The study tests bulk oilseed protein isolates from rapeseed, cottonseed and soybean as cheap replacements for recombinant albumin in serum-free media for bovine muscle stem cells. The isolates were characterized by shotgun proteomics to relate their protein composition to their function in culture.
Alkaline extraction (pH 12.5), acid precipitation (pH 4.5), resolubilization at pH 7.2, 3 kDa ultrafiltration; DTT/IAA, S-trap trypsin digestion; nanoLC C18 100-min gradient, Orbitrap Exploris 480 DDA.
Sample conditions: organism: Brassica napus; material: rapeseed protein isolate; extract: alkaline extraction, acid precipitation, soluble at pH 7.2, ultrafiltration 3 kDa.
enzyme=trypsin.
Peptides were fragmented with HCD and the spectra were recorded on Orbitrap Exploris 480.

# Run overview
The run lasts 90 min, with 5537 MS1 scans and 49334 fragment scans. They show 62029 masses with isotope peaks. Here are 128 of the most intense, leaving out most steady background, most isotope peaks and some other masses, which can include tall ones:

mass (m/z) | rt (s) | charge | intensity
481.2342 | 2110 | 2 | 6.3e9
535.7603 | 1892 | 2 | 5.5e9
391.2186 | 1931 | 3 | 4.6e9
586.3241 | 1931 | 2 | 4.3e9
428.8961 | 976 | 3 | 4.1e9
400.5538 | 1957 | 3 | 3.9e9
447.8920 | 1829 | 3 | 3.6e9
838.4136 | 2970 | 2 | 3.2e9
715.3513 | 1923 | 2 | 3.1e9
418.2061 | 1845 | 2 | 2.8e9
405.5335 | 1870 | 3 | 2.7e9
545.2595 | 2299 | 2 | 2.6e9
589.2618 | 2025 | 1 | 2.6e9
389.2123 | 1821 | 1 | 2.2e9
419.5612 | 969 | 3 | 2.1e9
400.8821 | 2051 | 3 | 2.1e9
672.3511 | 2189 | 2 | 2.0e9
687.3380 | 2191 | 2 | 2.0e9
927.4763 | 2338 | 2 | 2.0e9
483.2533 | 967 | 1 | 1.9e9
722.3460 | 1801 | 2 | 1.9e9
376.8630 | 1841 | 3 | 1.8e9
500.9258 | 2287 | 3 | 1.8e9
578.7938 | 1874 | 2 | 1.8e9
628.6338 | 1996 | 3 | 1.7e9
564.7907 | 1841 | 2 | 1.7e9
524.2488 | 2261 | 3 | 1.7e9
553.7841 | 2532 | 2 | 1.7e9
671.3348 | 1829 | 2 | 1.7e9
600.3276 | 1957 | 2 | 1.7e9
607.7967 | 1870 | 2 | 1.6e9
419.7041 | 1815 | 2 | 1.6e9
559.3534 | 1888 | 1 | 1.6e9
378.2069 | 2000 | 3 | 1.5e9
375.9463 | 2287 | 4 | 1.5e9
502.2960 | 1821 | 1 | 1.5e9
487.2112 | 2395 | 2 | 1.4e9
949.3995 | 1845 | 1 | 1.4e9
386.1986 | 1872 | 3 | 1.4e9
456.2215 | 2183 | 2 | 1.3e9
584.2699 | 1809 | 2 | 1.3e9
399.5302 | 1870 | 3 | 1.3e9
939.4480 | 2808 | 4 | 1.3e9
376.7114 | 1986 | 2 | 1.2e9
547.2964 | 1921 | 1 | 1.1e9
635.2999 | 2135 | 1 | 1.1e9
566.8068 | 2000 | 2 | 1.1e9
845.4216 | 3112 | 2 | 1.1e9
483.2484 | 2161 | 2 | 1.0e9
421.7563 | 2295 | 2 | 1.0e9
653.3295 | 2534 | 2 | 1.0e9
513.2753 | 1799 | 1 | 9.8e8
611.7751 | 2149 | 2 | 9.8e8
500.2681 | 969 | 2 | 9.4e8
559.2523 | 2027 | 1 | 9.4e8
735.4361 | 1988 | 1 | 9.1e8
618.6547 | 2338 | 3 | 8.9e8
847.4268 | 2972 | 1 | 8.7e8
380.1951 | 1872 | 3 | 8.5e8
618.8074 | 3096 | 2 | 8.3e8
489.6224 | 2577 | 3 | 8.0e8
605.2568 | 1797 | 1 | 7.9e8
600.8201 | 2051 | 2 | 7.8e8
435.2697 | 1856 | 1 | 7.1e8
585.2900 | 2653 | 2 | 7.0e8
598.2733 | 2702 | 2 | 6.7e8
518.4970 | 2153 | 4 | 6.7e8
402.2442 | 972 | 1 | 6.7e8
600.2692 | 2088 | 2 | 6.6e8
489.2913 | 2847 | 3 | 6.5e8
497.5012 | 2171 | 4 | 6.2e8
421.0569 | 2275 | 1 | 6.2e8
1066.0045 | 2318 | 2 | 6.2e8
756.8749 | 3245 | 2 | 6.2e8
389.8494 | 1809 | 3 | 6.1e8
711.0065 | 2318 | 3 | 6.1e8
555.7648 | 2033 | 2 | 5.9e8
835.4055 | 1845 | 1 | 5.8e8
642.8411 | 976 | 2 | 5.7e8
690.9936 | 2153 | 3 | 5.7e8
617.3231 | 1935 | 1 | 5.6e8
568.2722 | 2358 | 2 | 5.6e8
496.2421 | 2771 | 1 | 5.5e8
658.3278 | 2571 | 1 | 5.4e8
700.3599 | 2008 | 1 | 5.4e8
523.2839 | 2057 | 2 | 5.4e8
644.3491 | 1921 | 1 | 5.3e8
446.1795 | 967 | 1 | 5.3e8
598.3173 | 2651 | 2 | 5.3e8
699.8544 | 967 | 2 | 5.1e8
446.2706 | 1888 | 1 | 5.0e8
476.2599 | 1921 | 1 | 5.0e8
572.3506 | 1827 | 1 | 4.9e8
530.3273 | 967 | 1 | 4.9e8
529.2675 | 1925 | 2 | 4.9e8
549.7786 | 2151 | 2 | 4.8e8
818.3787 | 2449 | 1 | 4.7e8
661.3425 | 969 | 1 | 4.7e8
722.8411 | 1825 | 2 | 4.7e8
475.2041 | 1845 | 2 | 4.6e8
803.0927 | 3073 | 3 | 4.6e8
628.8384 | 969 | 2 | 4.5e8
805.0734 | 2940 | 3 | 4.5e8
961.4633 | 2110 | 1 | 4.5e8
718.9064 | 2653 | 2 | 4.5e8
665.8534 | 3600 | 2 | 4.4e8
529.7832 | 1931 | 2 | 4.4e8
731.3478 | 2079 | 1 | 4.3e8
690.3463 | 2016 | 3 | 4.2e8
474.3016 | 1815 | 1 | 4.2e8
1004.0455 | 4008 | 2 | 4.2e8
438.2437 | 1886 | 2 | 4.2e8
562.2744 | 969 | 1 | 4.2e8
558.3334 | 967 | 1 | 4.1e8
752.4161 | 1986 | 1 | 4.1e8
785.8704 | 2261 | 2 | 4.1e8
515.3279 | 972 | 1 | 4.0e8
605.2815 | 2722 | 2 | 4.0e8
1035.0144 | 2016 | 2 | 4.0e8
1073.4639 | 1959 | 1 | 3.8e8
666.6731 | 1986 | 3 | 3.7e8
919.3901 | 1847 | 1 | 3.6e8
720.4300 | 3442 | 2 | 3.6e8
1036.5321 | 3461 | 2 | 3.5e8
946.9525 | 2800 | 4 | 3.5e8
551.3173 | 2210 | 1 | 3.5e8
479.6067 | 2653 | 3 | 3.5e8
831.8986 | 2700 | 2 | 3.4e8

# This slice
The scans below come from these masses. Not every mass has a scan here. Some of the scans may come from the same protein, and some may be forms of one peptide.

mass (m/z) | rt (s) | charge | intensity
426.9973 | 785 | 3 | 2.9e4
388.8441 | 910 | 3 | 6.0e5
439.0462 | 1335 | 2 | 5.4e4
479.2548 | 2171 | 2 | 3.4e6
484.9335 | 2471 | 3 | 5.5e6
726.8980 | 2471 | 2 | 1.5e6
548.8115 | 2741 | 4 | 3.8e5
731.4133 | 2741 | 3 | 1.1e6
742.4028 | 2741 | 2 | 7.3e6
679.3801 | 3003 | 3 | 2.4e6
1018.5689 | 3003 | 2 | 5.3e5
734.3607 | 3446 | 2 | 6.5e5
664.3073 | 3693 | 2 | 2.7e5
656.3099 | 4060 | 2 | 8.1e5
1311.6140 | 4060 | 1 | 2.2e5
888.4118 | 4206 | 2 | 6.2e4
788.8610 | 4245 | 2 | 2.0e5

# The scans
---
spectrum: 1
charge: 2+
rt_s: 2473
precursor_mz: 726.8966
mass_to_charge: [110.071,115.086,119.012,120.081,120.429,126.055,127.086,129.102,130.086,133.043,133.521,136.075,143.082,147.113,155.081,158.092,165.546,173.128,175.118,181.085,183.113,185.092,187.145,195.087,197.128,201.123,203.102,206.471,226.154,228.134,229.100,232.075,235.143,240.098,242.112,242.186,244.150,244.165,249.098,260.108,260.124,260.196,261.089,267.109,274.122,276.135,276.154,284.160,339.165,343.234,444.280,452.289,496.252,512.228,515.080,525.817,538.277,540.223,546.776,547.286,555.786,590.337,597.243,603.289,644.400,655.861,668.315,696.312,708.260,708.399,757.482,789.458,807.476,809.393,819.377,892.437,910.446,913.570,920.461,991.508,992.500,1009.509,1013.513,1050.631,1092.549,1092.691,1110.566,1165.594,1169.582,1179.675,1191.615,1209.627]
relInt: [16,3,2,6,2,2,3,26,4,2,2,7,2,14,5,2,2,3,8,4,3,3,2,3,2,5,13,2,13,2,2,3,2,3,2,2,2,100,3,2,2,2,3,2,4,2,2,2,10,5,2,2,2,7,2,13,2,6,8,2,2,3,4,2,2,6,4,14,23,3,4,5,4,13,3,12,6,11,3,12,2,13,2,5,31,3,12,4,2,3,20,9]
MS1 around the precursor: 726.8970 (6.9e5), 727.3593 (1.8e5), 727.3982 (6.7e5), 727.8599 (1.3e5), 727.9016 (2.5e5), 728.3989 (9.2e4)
Peptide call: AAMEHGVLTVTVPK
Posterior probability: 0.99
Assigned peaks:
244.165 → y2
1092.549 → b11-H2O
129.102 → y1-H2O
1191.615 → b12-H2O
110.071 → imm. H
147.113 → y1
696.312 → b7
226.154 → y2-H2O
809.393 → b8
525.817 → y10²⁺
1009.509 → b10
991.508 → b10-H2O
1110.566 → b11
892.437 → b9-H2O
913.570 → y9
1209.627 → b12
546.776 → b11-H2O²⁺
512.228 → a5
910.446 → b9
540.223 → b5
655.861 → y12²⁺
201.123 → TV internal
1050.631 → y10
343.234 → y3
668.315 → a7
597.243 → b6
757.482 → y7
130.086 → y1-NH3
274.122 → b3
590.337 → y11²⁺
173.128 → TV-CO internal
115.086 → a2
1179.675 → y11
183.113 → TV-H2O internal
261.089 → ME internal
195.087 → HG internal
249.098 → EH-H2O internal
143.082 → b2
444.280 → y4
267.109 → EH internal
644.400 → y6
555.786 → b11²⁺
496.252 → b10-H2O²⁺
197.128 → VP internal

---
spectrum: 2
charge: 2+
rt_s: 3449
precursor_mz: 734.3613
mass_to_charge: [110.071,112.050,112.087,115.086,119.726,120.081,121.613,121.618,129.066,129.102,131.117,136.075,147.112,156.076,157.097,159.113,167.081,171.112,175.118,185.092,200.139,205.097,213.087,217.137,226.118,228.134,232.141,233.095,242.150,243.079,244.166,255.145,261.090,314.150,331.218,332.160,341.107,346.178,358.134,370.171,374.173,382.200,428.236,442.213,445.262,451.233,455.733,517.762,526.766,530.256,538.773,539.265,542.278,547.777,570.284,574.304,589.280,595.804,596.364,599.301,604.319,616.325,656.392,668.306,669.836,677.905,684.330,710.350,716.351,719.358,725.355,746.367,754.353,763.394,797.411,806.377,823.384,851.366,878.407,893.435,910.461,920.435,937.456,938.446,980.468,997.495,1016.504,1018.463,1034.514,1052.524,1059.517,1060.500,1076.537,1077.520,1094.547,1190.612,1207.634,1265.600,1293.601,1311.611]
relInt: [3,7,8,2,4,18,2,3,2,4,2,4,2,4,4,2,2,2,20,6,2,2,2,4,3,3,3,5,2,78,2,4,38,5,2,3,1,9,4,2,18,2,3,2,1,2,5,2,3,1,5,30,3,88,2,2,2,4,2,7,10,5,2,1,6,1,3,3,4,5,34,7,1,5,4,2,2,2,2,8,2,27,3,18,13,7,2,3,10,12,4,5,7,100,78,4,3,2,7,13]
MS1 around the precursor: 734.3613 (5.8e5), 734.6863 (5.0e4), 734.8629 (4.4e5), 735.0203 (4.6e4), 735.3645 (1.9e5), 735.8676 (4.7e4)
Peptide call: [Acetyl]-SMIPSFFGNNRR
Posterior probability: 0.99
Assigned peaks:
1077.520 → y9-NH3
547.777 → y9²⁺
1094.547 → y9
243.079 → b2-H2O
261.090 → b2
725.355 → precursor-H2O²⁺
539.265 → y9-NH3²⁺
175.118 → y1
120.081 → imm. F
374.173 → b3
980.468 → y8-NH3
604.319 → y10²⁺
346.178 → a3
112.087 → imm. R-NH3
893.435 → y7-NH3
746.367 → y6-NH3
1076.537 → y9-H2O
599.301 → y5-NH3
1293.601 → b11
997.495 → y8
185.092 → PS internal
669.836 → y11²⁺
616.325 → y5
538.773 → y9-H2O²⁺
455.733 → y7²⁺
314.150 → PSF-H2O internal
233.095 → a2
763.394 → y6
157.097 → PS-CO internal
1190.612 → y10-NH3
595.804 → y10-NH3²⁺
542.278 → y4-NH3
1207.634 → y10
332.160 → PSF internal
428.236 → y3-NH3
910.461 → y7
382.200 → y6²⁺
205.097 → FG internal
331.218 → y2
442.213 → GNNR internal
167.081 → PS-H2O internal
1265.600 → a11
445.262 → y3

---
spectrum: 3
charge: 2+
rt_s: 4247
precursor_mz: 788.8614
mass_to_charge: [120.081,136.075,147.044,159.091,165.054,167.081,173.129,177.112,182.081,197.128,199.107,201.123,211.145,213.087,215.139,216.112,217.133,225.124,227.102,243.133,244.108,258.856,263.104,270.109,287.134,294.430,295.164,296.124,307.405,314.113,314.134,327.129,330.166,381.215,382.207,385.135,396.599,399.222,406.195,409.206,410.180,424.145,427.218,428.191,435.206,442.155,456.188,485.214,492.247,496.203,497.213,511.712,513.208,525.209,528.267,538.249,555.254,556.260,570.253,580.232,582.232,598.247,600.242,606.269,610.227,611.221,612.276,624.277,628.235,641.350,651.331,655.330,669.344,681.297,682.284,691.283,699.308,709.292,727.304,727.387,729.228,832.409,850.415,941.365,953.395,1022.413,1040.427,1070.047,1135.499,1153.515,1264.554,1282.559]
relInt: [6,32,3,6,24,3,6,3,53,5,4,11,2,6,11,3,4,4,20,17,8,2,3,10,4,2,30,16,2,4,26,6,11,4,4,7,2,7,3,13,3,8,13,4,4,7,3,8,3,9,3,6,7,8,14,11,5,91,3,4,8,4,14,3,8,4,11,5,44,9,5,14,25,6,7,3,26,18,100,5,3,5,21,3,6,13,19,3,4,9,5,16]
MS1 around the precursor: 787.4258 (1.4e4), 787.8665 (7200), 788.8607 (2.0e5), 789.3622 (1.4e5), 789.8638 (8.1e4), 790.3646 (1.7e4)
Peptide call: DGPDGWVPESIEIY
Posterior probability: 0.99
Assigned peaks:
727.304 → b7
556.260 → PESIE internal
182.081 → y1
628.235 → b6
136.075 → imm. Y
295.164 → y2
314.134 → PES internal
699.308 → a7
669.344 → PESIEI internal
850.415 → y7
227.102 → PE internal
1040.427 → b10
709.292 → b7-H2O
243.133 → IE internal
1282.559 → b12
296.124 → PES-H2O internal
600.242 → a6
1022.413 → b10-H2O
427.218 → PESI internal
215.139 → IE-CO internal
330.166 → ESI internal
201.123 → SI internal
270.109 → b3
1153.515 → b11
424.145 → b5-H2O
610.227 → b6-H2O
244.108 → GW internal
442.155 → b5
385.135 → b4
327.129 → GPDG internal
213.087 → PD internal
173.129 → SI-CO internal
159.091 → imm. W
953.395 → b9
555.254 → PDGWV internal
197.128 → VP internal
832.409 → y7-H2O
1264.554 → b12-H2O
225.124 → IE-H2O internal
1135.499 → b11-H2O
199.107 → PE-CO internal
456.188 → PDGW internal
406.195 → y3-H2O
216.112 → GW-CO internal

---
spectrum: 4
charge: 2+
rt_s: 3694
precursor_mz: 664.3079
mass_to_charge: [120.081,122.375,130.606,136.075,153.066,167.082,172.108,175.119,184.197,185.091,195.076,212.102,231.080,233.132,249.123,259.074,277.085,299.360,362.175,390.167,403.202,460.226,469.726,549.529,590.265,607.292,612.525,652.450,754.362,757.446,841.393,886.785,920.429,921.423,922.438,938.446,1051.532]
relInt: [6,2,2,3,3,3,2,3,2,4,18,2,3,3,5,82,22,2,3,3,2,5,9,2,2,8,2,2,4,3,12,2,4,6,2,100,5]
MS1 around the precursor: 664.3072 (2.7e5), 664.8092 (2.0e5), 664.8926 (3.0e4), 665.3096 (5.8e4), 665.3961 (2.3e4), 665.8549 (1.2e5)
Peptide call: [Acetyl]-SM[Oxidation]IPSFFGNNR
Posterior probability: 0.99
Assigned peaks:
938.446 → y8
259.074 → b2-H2O
277.085 → b2
841.393 → y7
469.726 → y8²⁺
607.292 → y5
120.081 → imm. F
921.423 → y8-NH3
460.226 → y4
1051.532 → y9
754.362 → y6
920.429 → y8-H2O
185.091 → PS internal
175.119 → y1
390.167 → b3
362.175 → a3
167.082 → PS-H2O internal
590.265 → y5-NH3
403.202 → y3

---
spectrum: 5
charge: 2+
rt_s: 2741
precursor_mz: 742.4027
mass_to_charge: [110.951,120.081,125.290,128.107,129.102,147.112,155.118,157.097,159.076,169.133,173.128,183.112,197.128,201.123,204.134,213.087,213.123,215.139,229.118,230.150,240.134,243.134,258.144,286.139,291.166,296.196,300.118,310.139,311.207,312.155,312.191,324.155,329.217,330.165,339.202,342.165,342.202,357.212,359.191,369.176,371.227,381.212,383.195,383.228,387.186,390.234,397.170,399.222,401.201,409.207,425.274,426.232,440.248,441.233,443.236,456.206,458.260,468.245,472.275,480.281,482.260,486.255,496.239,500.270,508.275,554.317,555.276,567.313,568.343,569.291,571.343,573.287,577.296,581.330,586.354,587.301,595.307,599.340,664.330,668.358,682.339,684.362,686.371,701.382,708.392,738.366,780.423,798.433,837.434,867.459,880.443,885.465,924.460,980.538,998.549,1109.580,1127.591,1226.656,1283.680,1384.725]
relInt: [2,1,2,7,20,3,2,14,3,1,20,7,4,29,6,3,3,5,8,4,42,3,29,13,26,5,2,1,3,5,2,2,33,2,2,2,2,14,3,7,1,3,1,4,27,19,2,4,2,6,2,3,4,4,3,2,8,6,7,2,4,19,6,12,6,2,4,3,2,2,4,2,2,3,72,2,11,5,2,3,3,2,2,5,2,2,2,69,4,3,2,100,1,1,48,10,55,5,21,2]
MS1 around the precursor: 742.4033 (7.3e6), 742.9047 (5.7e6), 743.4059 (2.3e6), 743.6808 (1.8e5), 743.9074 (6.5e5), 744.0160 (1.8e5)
Peptide call: VTGVEISPDPVVSGK
Posterior probability: 0.99
Assigned peaks:
885.465 → y9
586.354 → y6
798.433 → y8
1127.591 → y11
998.549 → y10
240.134 → b3-H2O
329.217 → a4
201.123 → b2
258.144 → b3
387.186 → TGVE internal
291.166 → y3
1283.680 → y13
129.102 → y1-H2O
173.128 → a2
390.234 → y4
486.255 → b5
157.097 → GV internal
357.212 → b4
286.139 → GVE internal
595.307 → PDPVVS internal
1109.580 → y11-H2O
458.260 → a5
229.118 → VE internal
183.112 → b2-H2O
472.275 → y5-NH3
508.275 → PDPVV internal
468.245 → b5-H2O
409.207 → PDPV internal
204.134 → y2
701.382 → y7
296.196 → PVV internal
312.155 → DPV internal
1226.656 → y12
599.340 → b6
215.139 → EI-CO internal
197.128 → PV internal
230.150 → a3
571.343 → a6
399.222 → GVEI internal
383.228 → PVVS internal
440.248 → PVVSG internal
867.459 → y9-H2O
243.134 → EI internal
213.087 → PD internal
581.330 → b6-H2O
159.076 → TG internal
147.112 → y1
443.236 → y9²⁺
668.358 → b7-H2O
397.170 → SPDP internal
330.165 → EIS internal
342.202 → VEI internal
1384.725 → y14
568.343 → y6-H2O
339.202 → b4-H2O
780.423 → y8-H2O
300.118 → SPD internal
880.443 → b9-H2O
686.371 → b7
169.133 → PV-CO internal
310.139 → PDP internal
980.538 → y10-H2O

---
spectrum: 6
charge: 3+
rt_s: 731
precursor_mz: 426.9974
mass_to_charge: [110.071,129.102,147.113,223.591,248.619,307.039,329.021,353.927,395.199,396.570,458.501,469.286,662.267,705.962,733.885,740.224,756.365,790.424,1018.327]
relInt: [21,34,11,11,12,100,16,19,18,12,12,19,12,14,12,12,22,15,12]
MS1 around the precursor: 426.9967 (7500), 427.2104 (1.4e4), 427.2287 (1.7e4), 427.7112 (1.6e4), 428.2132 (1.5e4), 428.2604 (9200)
Peptide call: no peptide assigned

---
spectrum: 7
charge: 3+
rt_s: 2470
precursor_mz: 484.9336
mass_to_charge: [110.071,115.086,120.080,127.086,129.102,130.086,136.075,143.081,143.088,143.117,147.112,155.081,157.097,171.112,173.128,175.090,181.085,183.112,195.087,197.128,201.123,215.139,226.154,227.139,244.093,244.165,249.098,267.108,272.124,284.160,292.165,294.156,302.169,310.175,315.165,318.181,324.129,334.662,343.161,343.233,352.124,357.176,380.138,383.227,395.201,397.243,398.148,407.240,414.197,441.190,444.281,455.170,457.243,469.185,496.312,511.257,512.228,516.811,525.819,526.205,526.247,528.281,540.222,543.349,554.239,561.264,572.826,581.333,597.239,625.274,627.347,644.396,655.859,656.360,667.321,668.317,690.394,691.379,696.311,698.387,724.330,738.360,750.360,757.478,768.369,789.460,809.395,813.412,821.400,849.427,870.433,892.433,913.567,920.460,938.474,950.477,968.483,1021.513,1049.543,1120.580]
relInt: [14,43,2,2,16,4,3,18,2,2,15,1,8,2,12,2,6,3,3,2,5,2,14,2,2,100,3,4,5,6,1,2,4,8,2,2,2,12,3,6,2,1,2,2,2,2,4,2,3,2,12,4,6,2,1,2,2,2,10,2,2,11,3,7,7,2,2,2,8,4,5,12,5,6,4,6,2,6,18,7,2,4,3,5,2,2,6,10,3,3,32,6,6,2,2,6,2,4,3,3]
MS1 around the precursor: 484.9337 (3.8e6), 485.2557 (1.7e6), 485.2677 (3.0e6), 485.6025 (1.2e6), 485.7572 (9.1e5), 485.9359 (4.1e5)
Same neutral mass as scan 1, in a different charge state and at about the same time. The peaks in common include scan 1's y2, y3, y4, y6, y7, y9, y10²⁺ and y12²⁺.
Peptide call: AAMEHGVLTVTVPK
Posterior probability: 0.99
Assigned peaks:
244.165 → y2
115.086 → a2
143.081 → b2
696.311 → b7
129.102 → y1-H2O
147.112 → y1
226.154 → y2-H2O
110.071 → imm. H
173.128 → TV-CO internal
444.281 → y4
644.396 → y6
525.819 → y10²⁺
597.239 → b6
157.097 → GV internal
543.349 → y5
809.395 → b8
892.433 → b9-H2O
913.567 → y9
691.379 → y13²⁺
284.160 → TVT-H2O internal
343.233 → y3
656.360 → y12²⁺+i
668.317 → a7
757.478 → y7
201.123 → TV internal
655.859 → y12²⁺
267.108 → EH internal
130.086 → y1-NH3
302.169 → TVT internal
398.148 → MEH internal
455.170 → MEHG internal
195.087 → HG internal
183.112 → TV-H2O internal
249.098 → EH-H2O internal
540.222 → b5
397.243 → VTVP internal
294.156 → HGV internal
469.185 → AMEH internal
197.128 → VP internal
581.333 → y11-H2O²⁺
324.129 → EHG internal
407.240 → HGVL internal
512.228 → a5
380.138 → MEH-H2O internal
215.139 → LT internal
227.139 → y2-NH3
516.811 → y10-H2O²⁺

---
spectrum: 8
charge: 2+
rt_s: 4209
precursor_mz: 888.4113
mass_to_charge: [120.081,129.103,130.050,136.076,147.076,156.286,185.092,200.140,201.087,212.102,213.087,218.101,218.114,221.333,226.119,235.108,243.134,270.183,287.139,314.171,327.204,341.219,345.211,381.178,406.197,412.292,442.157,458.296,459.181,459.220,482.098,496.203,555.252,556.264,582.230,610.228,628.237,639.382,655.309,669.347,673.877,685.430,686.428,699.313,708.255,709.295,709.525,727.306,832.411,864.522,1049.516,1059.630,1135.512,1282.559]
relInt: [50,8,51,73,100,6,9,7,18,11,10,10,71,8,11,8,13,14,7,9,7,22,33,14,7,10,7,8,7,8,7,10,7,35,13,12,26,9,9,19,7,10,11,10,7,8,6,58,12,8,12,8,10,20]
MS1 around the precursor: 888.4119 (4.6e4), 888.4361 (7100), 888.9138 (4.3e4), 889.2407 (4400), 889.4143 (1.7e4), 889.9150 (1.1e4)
Relative to scan 3, the neutral mass is about 199.10 Da heavier. Recurring here: that scan's b5, b6, b7 and b12. Shifted by that mass: that scan's y1 to 381.178 (y3 here), y7 to 1049.516 (y9 here).
Peptide call: DGPDGWVPESIEIYAQ
Posterior probability: 0.90
Assigned peaks:
147.076 → y1
136.076 → imm. Y
218.114 → y2
727.306 → b7
130.050 → y1-NH3
556.264 → PESIE internal
628.237 → b6
1282.559 → b12
669.347 → PESIEI internal
201.087 → y2-NH3
381.178 → y3
243.134 → IE internal
1049.516 → y9
610.228 → b6-H2O
699.313 → a7
1135.512 → b11-H2O
213.087 → PD internal
185.092 → PD-CO internal
235.108 → YA internal
709.295 → b7-H2O
442.157 → b5
406.197 → EIY internal
555.252 → PDGWV internal

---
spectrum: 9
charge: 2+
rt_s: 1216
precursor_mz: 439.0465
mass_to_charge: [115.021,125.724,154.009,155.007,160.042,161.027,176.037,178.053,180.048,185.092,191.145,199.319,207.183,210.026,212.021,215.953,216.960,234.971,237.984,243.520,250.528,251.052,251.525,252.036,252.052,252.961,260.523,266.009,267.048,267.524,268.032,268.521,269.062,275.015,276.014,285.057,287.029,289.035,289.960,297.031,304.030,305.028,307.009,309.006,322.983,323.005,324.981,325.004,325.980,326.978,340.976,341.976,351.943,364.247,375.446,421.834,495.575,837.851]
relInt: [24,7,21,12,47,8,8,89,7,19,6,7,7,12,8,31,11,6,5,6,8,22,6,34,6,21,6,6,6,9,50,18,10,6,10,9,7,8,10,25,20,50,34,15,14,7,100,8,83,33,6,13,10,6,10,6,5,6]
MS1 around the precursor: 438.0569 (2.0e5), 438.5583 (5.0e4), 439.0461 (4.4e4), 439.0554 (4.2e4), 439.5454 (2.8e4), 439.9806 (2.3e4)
Peptide call: unknown

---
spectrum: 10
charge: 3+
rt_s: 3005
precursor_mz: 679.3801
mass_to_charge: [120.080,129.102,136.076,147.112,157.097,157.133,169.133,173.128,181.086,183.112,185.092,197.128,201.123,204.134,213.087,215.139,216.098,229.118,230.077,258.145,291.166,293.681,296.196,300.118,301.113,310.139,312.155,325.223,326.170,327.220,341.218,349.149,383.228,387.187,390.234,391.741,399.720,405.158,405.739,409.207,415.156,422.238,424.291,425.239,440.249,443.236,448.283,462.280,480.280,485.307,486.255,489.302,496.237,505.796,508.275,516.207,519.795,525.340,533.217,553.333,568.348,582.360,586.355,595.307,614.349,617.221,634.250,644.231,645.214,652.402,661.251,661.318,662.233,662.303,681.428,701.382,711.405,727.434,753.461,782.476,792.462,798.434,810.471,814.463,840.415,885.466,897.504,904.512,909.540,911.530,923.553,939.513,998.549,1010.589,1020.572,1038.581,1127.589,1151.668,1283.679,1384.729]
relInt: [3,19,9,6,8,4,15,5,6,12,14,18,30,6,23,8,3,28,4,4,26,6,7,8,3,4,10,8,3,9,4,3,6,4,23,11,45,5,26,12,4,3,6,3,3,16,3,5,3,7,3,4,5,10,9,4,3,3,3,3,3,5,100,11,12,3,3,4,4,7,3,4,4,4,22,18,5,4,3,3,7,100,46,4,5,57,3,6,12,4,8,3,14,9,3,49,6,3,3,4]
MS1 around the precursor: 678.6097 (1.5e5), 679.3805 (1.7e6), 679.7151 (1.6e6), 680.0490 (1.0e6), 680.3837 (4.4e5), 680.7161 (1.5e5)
Against scan 5, this peptide measures about 552.33 Da heavier. Shared peaks include scan 5's y7, y8, y9, y9²⁺, y10, y11, y13 and y14. Moved by the same mass: scan 5's b3 to 810.471 (b8 here), b4 to 909.540 (b9 here), b5 to 1038.581 (b10 here), b6 to 1151.668 (b11 here).
Peptide call: LDPVKVTGVEISPDPVVSGK
Posterior probability: 0.99
Assigned peaks:
798.434 → y8
586.355 → y6
885.466 → y9
1038.581 → b10
810.471 → b8
399.720 → y8²⁺
201.123 → a2
229.118 → b2
405.739 → b8²⁺
291.166 → y3
213.087 → DP internal
390.234 → y4
129.102 → y1-H2O
701.382 → y7
197.128 → PV internal
443.236 → y9²⁺
169.133 → PV-CO internal
998.549 → y10
185.092 → SP internal
909.540 → b9
409.207 → PDPV internal
595.307 → PDPVVS internal
312.155 → DPV internal
1010.589 → a10
508.275 → PDPVV internal
300.118 → SPD internal
157.097 → GV internal
325.223 → PVK internal
652.402 → b6
792.462 → b8-H2O
296.196 → PVV internal
424.291 → PVKV internal
147.112 → y1
293.681 → y6²⁺
204.134 → y2
1127.589 → y11
904.512 → y18²⁺
383.228 → PVVS internal
582.360 → PVKVTG internal
1384.729 → y14
310.139 → PDP internal
258.145 → VTG internal
489.302 → y5
387.187 → TGVE internal
440.249 → DPVK internal
1151.668 → b11
1020.572 → b10-H2O
425.239 → b4
782.476 → a8
326.170 → b3
568.348 → y6-H2O
519.795 → b10²⁺
1283.679 → y13
553.333 → b5
525.340 → a5

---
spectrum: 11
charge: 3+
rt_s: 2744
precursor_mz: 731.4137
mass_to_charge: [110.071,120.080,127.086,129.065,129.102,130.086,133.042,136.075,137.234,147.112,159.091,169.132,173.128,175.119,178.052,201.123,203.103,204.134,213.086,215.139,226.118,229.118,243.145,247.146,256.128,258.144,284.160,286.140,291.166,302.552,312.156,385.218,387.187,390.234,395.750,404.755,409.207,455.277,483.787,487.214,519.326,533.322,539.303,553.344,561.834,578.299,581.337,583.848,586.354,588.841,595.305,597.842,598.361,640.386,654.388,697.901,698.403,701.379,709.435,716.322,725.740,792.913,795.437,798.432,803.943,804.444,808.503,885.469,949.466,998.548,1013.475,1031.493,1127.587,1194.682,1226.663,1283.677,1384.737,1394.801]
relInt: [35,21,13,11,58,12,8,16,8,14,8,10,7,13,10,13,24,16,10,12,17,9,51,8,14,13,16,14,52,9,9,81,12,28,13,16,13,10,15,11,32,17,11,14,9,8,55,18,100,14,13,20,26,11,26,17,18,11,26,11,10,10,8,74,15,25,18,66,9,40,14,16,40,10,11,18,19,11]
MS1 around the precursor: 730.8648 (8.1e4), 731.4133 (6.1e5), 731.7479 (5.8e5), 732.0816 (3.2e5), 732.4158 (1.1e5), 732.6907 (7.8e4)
Compared with scan 10, this peptide measures about 156.10 Da heavier. Recurring here: that scan's y6, y7, y8, y9, y10, y11, y13 and y14. Moved by the same mass, divided by the ion's charge: scan 10's b2 to 385.218 (b3 here), b4 to 581.337 (b5 here), b5 to 709.435 (b6 here), b6 to 808.503 (b7 here), b8²⁺ to 483.787 (b9²⁺ here).
Peptide call: RLDPVKVTGVEISPDPVVSGK
Posterior probability: 0.99
Assigned peaks:
586.354 → y6
385.218 → b3
798.432 → y8
885.469 → y9
129.102 → y1-H2O
581.337 → b5
291.166 → y3
998.548 → y10
1127.587 → y11
390.234 → y4
709.435 → b6
654.388 → b12²⁺
804.444 → b15²⁺+i
597.842 → b11²⁺
1384.737 → y14
698.403 → b13²⁺+i
808.503 → b7
1283.677 → y13
697.901 → b13²⁺
533.322 → b10²⁺
204.134 → y2
404.755 → b7²⁺
803.943 → b15²⁺
483.787 → b9²⁺
553.344 → a5
588.841 → b11-H2O²⁺
286.140 → GVE internal
147.112 → y1
201.123 → VT internal
258.144 → VTG internal
395.750 → b7-H2O²⁺
595.305 → PDPVVS internal
409.207 → PDPV internal
127.086 → b2-NH3²⁺
387.187 → TGVE internal
130.086 → y1-NH3
701.379 → y7
1394.801 → b13
1226.663 → y12
1194.682 → b11
213.086 → DP internal
455.277 → b8²⁺
725.740 → precursor-NH3³⁺
312.156 → DPV internal
229.118 → LD internal
795.437 → b15-NH3²⁺
173.128 → VT-CO internal

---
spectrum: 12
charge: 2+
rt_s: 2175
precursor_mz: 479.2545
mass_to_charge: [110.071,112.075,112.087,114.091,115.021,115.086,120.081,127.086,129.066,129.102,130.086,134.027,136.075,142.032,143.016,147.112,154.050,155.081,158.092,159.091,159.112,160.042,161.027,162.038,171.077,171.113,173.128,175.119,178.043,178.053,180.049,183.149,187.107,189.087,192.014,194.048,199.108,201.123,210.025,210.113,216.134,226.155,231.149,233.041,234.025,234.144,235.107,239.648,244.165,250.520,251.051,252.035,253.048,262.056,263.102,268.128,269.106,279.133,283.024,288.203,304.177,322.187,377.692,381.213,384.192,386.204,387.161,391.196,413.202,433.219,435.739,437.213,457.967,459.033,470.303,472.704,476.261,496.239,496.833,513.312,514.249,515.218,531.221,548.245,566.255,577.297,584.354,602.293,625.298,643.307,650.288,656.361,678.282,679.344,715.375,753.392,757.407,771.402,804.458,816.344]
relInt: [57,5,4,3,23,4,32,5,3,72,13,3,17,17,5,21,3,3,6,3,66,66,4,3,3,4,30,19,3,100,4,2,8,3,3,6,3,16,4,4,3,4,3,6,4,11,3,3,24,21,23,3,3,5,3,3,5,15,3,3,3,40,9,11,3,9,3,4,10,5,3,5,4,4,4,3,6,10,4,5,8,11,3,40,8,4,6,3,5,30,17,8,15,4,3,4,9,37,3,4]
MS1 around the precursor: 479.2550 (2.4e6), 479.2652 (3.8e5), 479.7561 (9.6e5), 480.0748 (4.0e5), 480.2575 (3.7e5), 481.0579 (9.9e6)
Peptide call: SVKFDFSK
Posterior probability: 0.99
Assigned peaks:
129.102 → y1-H2O
159.112 → a2
771.402 → y6
120.081 → imm. F
643.307 → y5
147.112 → y1
130.086 → y1-NH3
381.213 → y3
234.144 → y2
496.239 → y4
377.692 → y6-NH3²⁺
386.204 → y6²⁺
187.107 → b2
625.298 → y5-H2O
577.297 → b5
391.196 → KFD internal
753.392 → y6-H2O
216.134 → y2-H2O
435.739 → y7²⁺

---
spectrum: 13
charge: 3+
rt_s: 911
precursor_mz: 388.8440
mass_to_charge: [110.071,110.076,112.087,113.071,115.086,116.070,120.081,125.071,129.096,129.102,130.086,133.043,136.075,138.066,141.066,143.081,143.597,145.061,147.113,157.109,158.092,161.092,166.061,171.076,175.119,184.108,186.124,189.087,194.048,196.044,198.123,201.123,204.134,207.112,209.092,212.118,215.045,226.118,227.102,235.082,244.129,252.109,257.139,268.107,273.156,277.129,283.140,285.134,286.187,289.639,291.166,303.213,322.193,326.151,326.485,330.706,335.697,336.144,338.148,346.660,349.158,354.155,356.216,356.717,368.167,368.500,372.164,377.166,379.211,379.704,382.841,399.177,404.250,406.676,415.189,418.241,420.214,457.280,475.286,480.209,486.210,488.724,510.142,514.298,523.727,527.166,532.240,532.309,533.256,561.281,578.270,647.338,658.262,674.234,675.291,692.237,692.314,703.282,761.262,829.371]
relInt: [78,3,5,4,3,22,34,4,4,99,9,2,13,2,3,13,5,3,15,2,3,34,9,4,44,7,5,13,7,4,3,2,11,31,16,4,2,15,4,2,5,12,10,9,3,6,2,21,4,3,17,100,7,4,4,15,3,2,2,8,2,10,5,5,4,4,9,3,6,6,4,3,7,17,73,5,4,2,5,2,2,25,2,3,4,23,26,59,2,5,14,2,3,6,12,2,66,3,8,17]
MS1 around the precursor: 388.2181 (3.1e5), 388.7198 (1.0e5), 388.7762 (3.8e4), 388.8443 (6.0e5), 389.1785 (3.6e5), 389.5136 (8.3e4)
Peptide call: TSFHNC[Carbamidomethyl]DKR
Posterior probability: 0.99
Assigned peaks:
303.213 → y2
110.071 → imm. H
415.189 → y6²⁺
692.314 → y5
175.119 → y1
161.092 → a2
120.081 → imm. F
532.240 → y8²⁺
488.724 → y7²⁺
527.166 → HNC[Carbamidomethyl]D internal
285.134 → FH internal
829.371 → y6
406.676 → y6-NH3²⁺
578.270 → y4
189.087 → b2
252.109 → HN internal
675.291 → y5-NH3
257.139 → FH-CO internal
354.155 → SFH-H2O internal
372.164 → SFH internal
346.660 → y5²⁺
277.129 → y6³⁺
112.087 → imm. R-NH3
143.597 → y2-NH3²⁺
418.241 → y3
244.129 → DK internal
171.076 → b2-H2O
523.727 → y8-NH3²⁺
326.485 → y7³⁺+i
286.187 → y2-NH3
326.151 → y7³⁺
382.841 → precursor-H2O³⁺
399.177 → FHN internal
158.092 → y1-NH3
289.639 → y4²⁺
480.209 → y7-NH3²⁺
338.148 → y5-NH3²⁺
486.210 → SFHN internal
157.109 → y1-H2O
133.043 → imm. C(cam)

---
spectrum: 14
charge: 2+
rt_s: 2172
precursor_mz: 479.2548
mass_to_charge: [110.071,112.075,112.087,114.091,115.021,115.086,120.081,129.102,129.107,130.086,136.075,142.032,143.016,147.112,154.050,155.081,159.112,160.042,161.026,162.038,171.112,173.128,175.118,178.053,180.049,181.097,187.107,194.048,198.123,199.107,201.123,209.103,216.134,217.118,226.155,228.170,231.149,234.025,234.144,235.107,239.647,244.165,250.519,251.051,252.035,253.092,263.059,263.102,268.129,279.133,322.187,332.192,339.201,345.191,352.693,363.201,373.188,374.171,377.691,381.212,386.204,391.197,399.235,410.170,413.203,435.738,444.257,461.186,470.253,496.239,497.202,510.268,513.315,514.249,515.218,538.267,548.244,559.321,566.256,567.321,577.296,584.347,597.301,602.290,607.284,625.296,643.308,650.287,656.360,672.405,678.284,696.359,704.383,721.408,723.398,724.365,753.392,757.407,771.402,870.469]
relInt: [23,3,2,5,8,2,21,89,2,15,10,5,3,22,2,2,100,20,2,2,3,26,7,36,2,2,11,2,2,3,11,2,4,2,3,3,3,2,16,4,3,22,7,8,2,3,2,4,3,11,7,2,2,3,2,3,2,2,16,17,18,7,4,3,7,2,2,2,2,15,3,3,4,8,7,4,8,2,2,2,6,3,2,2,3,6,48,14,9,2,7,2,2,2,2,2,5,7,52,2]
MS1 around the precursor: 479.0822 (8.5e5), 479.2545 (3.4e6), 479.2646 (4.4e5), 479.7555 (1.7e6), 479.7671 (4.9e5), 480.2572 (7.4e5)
Same precursor as scan 12 and at about the same time. The peaks in common include that scan's y1, y2, y3, y4, y5, y6, y6²⁺ and y7²⁺.
Peptide call: SVKFDFSK
Posterior probability: 0.99
Assigned peaks:
159.112 → a2
129.102 → y1-H2O
771.402 → y6
643.308 → y5
147.112 → y1
120.081 → imm. F
386.204 → y6²⁺
381.212 → y3
377.691 → y6-NH3²⁺
234.144 → y2
496.239 → y4
130.086 → y1-NH3
187.107 → b2
391.197 → KFD internal
625.296 → y5-H2O
577.296 → b5
753.392 → y6-H2O
263.102 → FD internal
538.267 → KFDF internal
216.134 → y2-H2O
235.107 → FS internal
410.170 → FDF internal
497.202 → FDFS internal
228.170 → VK internal
363.201 → y3-H2O
435.738 → y7²⁺
217.118 → y2-NH3
470.253 → precursor-H2O²⁺
444.257 → b4-H2O
724.365 → b6
870.469 → y7

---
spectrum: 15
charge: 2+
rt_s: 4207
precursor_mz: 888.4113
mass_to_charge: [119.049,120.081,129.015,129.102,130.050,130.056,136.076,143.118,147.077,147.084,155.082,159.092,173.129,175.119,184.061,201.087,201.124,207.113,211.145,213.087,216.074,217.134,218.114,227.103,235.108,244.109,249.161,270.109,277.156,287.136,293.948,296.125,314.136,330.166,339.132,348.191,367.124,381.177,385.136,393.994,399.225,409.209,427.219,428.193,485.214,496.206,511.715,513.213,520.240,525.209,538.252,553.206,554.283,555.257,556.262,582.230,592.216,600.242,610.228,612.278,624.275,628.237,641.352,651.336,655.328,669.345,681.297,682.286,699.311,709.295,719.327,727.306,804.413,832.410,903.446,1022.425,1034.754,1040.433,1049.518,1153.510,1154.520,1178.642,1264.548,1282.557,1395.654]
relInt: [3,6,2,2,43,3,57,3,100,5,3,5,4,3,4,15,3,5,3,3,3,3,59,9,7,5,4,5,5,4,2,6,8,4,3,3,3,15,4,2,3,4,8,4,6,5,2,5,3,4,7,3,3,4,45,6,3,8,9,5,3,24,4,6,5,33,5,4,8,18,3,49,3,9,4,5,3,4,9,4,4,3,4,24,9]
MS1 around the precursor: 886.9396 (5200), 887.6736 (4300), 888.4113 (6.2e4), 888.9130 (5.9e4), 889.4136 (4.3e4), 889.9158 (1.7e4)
The same precursor as scan 8 and at about the same time. Shared peaks include scan 8's b6, b7, b12, y1, y2, y3 and y9.
Peptide call: DGPDGWVPESIEIYAQ
Posterior probability: 0.98
Assigned peaks:
147.077 → y1
218.114 → y2
136.076 → imm. Y
727.306 → b7
556.262 → PESIE internal
130.050 → y1-NH3
669.345 → PESIEI internal
1282.557 → b12
628.237 → b6
709.295 → b7-H2O
381.177 → y3
201.087 → y2-NH3
610.228 → b6-H2O
227.103 → PE internal
1049.518 → y9
1395.654 → b13
314.136 → PES internal
600.242 → a6
427.219 → PESI internal
699.311 → a7
235.108 → YA internal
296.125 → PES-H2O internal
1022.425 → b10-H2O
207.113 → YA-CO internal
159.092 → imm. W
244.109 → GW internal
270.109 → b3
277.156 → IY internal
385.136 → b4
1264.548 → b12-H2O
1040.433 → b10
330.166 → ESI internal
1154.520 → b11+i
1153.510 → b11
555.257 → PDGWV internal
173.129 → SI-CO internal
249.161 → IY-CO internal
155.082 → GP internal
348.191 → IYA internal
367.124 → b4-H2O
213.087 → PD internal
201.124 → SI internal

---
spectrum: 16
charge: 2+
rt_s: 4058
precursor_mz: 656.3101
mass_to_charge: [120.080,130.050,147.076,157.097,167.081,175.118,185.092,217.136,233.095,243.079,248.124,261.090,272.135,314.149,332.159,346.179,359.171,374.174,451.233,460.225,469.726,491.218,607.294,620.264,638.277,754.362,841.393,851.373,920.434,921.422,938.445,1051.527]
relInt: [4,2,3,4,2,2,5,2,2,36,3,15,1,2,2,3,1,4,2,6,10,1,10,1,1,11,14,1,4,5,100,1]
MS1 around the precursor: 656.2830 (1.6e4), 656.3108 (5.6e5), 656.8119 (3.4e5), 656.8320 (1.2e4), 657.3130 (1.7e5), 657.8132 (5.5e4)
Relative to scan 4, the neutral mass is about 16.00 Da lighter. The peaks in common include scan 4's y1, y4, y5, y6, y7, y8, y8²⁺ and y9. Moved by the same mass: scan 4's b2 to 261.090, b3 to 374.174.
Peptide call: [Acetyl]-SMIPSFFGNNR
Posterior probability: 0.99
Assigned peaks:
938.445 → y8
243.079 → b2-H2O
261.090 → b2
841.393 → y7
754.362 → y6
469.726 → y8²⁺
607.294 → y5
460.225 → y4
921.422 → y8-NH3
185.092 → PS internal
374.174 → b3
120.080 → imm. F
920.434 → y8-H2O
157.097 → PS-CO internal
346.179 → a3
233.095 → a2
332.159 → PSF internal
175.118 → y1
314.149 → PSF-H2O internal
167.081 → PS-H2O internal
130.050 → b1
1051.527 → y9
272.135 → y2-NH3

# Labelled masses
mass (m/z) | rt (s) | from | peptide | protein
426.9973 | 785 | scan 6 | not assigned | -
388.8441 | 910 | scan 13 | TSFHNC[Carbamidomethyl]DKR | BnaA06g38880D protein (A0A078J0P5)
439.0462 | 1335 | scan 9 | not assigned | -
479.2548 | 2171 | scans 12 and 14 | SVKFDFSK | hypothetical protein (A0A817B8J5)
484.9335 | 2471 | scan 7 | AAMEHGVLTVTVPK | BnaC04g54510D protein (A0A078IU45)
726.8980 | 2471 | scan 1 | AAMEHGVLTVTVPK | BnaC04g54510D protein (A0A078IU45)
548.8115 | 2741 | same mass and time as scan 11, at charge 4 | RLDPVKVTGVEISPDPVVSGK | BnaA06g38880D protein (A0A078J0P5)
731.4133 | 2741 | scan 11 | RLDPVKVTGVEISPDPVVSGK | BnaA06g38880D protein (A0A078J0P5)
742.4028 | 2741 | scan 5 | VTGVEISPDPVVSGK | BnaA06g38880D protein (A0A078J0P5)
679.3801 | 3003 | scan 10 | LDPVKVTGVEISPDPVVSGK | BnaA06g38880D protein (A0A078J0P5)
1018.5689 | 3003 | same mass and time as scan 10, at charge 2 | LDPVKVTGVEISPDPVVSGK | BnaA06g38880D protein (A0A078J0P5)
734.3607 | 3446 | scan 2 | [Acetyl]-SMIPSFFGNNRR | BnaC04g54510D protein (A0A078IU45)
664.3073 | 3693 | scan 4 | [Acetyl]-SM[Oxidation]IPSFFGNNR | BnaC04g54510D protein (A0A078IU45)
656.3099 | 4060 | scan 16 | [Acetyl]-SMIPSFFGNNR | BnaC04g54510D protein (A0A078IU45)
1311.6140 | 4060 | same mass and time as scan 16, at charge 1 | [Acetyl]-SMIPSFFGNNR | BnaC04g54510D protein (A0A078IU45)
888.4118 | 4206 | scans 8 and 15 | DGPDGWVPESIEIYAQ | hypothetical protein (A0A817B8J5)
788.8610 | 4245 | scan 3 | DGPDGWVPESIEIY | hypothetical protein (A0A817B8J5)

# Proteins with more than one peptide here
- Scans 1, 2, 4, 7 and 16: 3 peptides of BnaC04g54510D protein (BnaC04g54510D, A0A078IU45). These scans cover residues 2-13 and 128-141 of its 156 residues.
- Scans 3, 8, 12, 14 and 15: 3 peptides of hypothetical protein (DARMORV10_A10P28950.1, A0A817B8J5). These scans cover residues 159-174 and 178-185 of its 259 residues.
- Scans 5, 10, 11 and 13: 4 peptides of BnaA06g38880D protein (BnaA06g38880D, A0A078J0P5). These scans cover residues 25-53 of its 152 residues.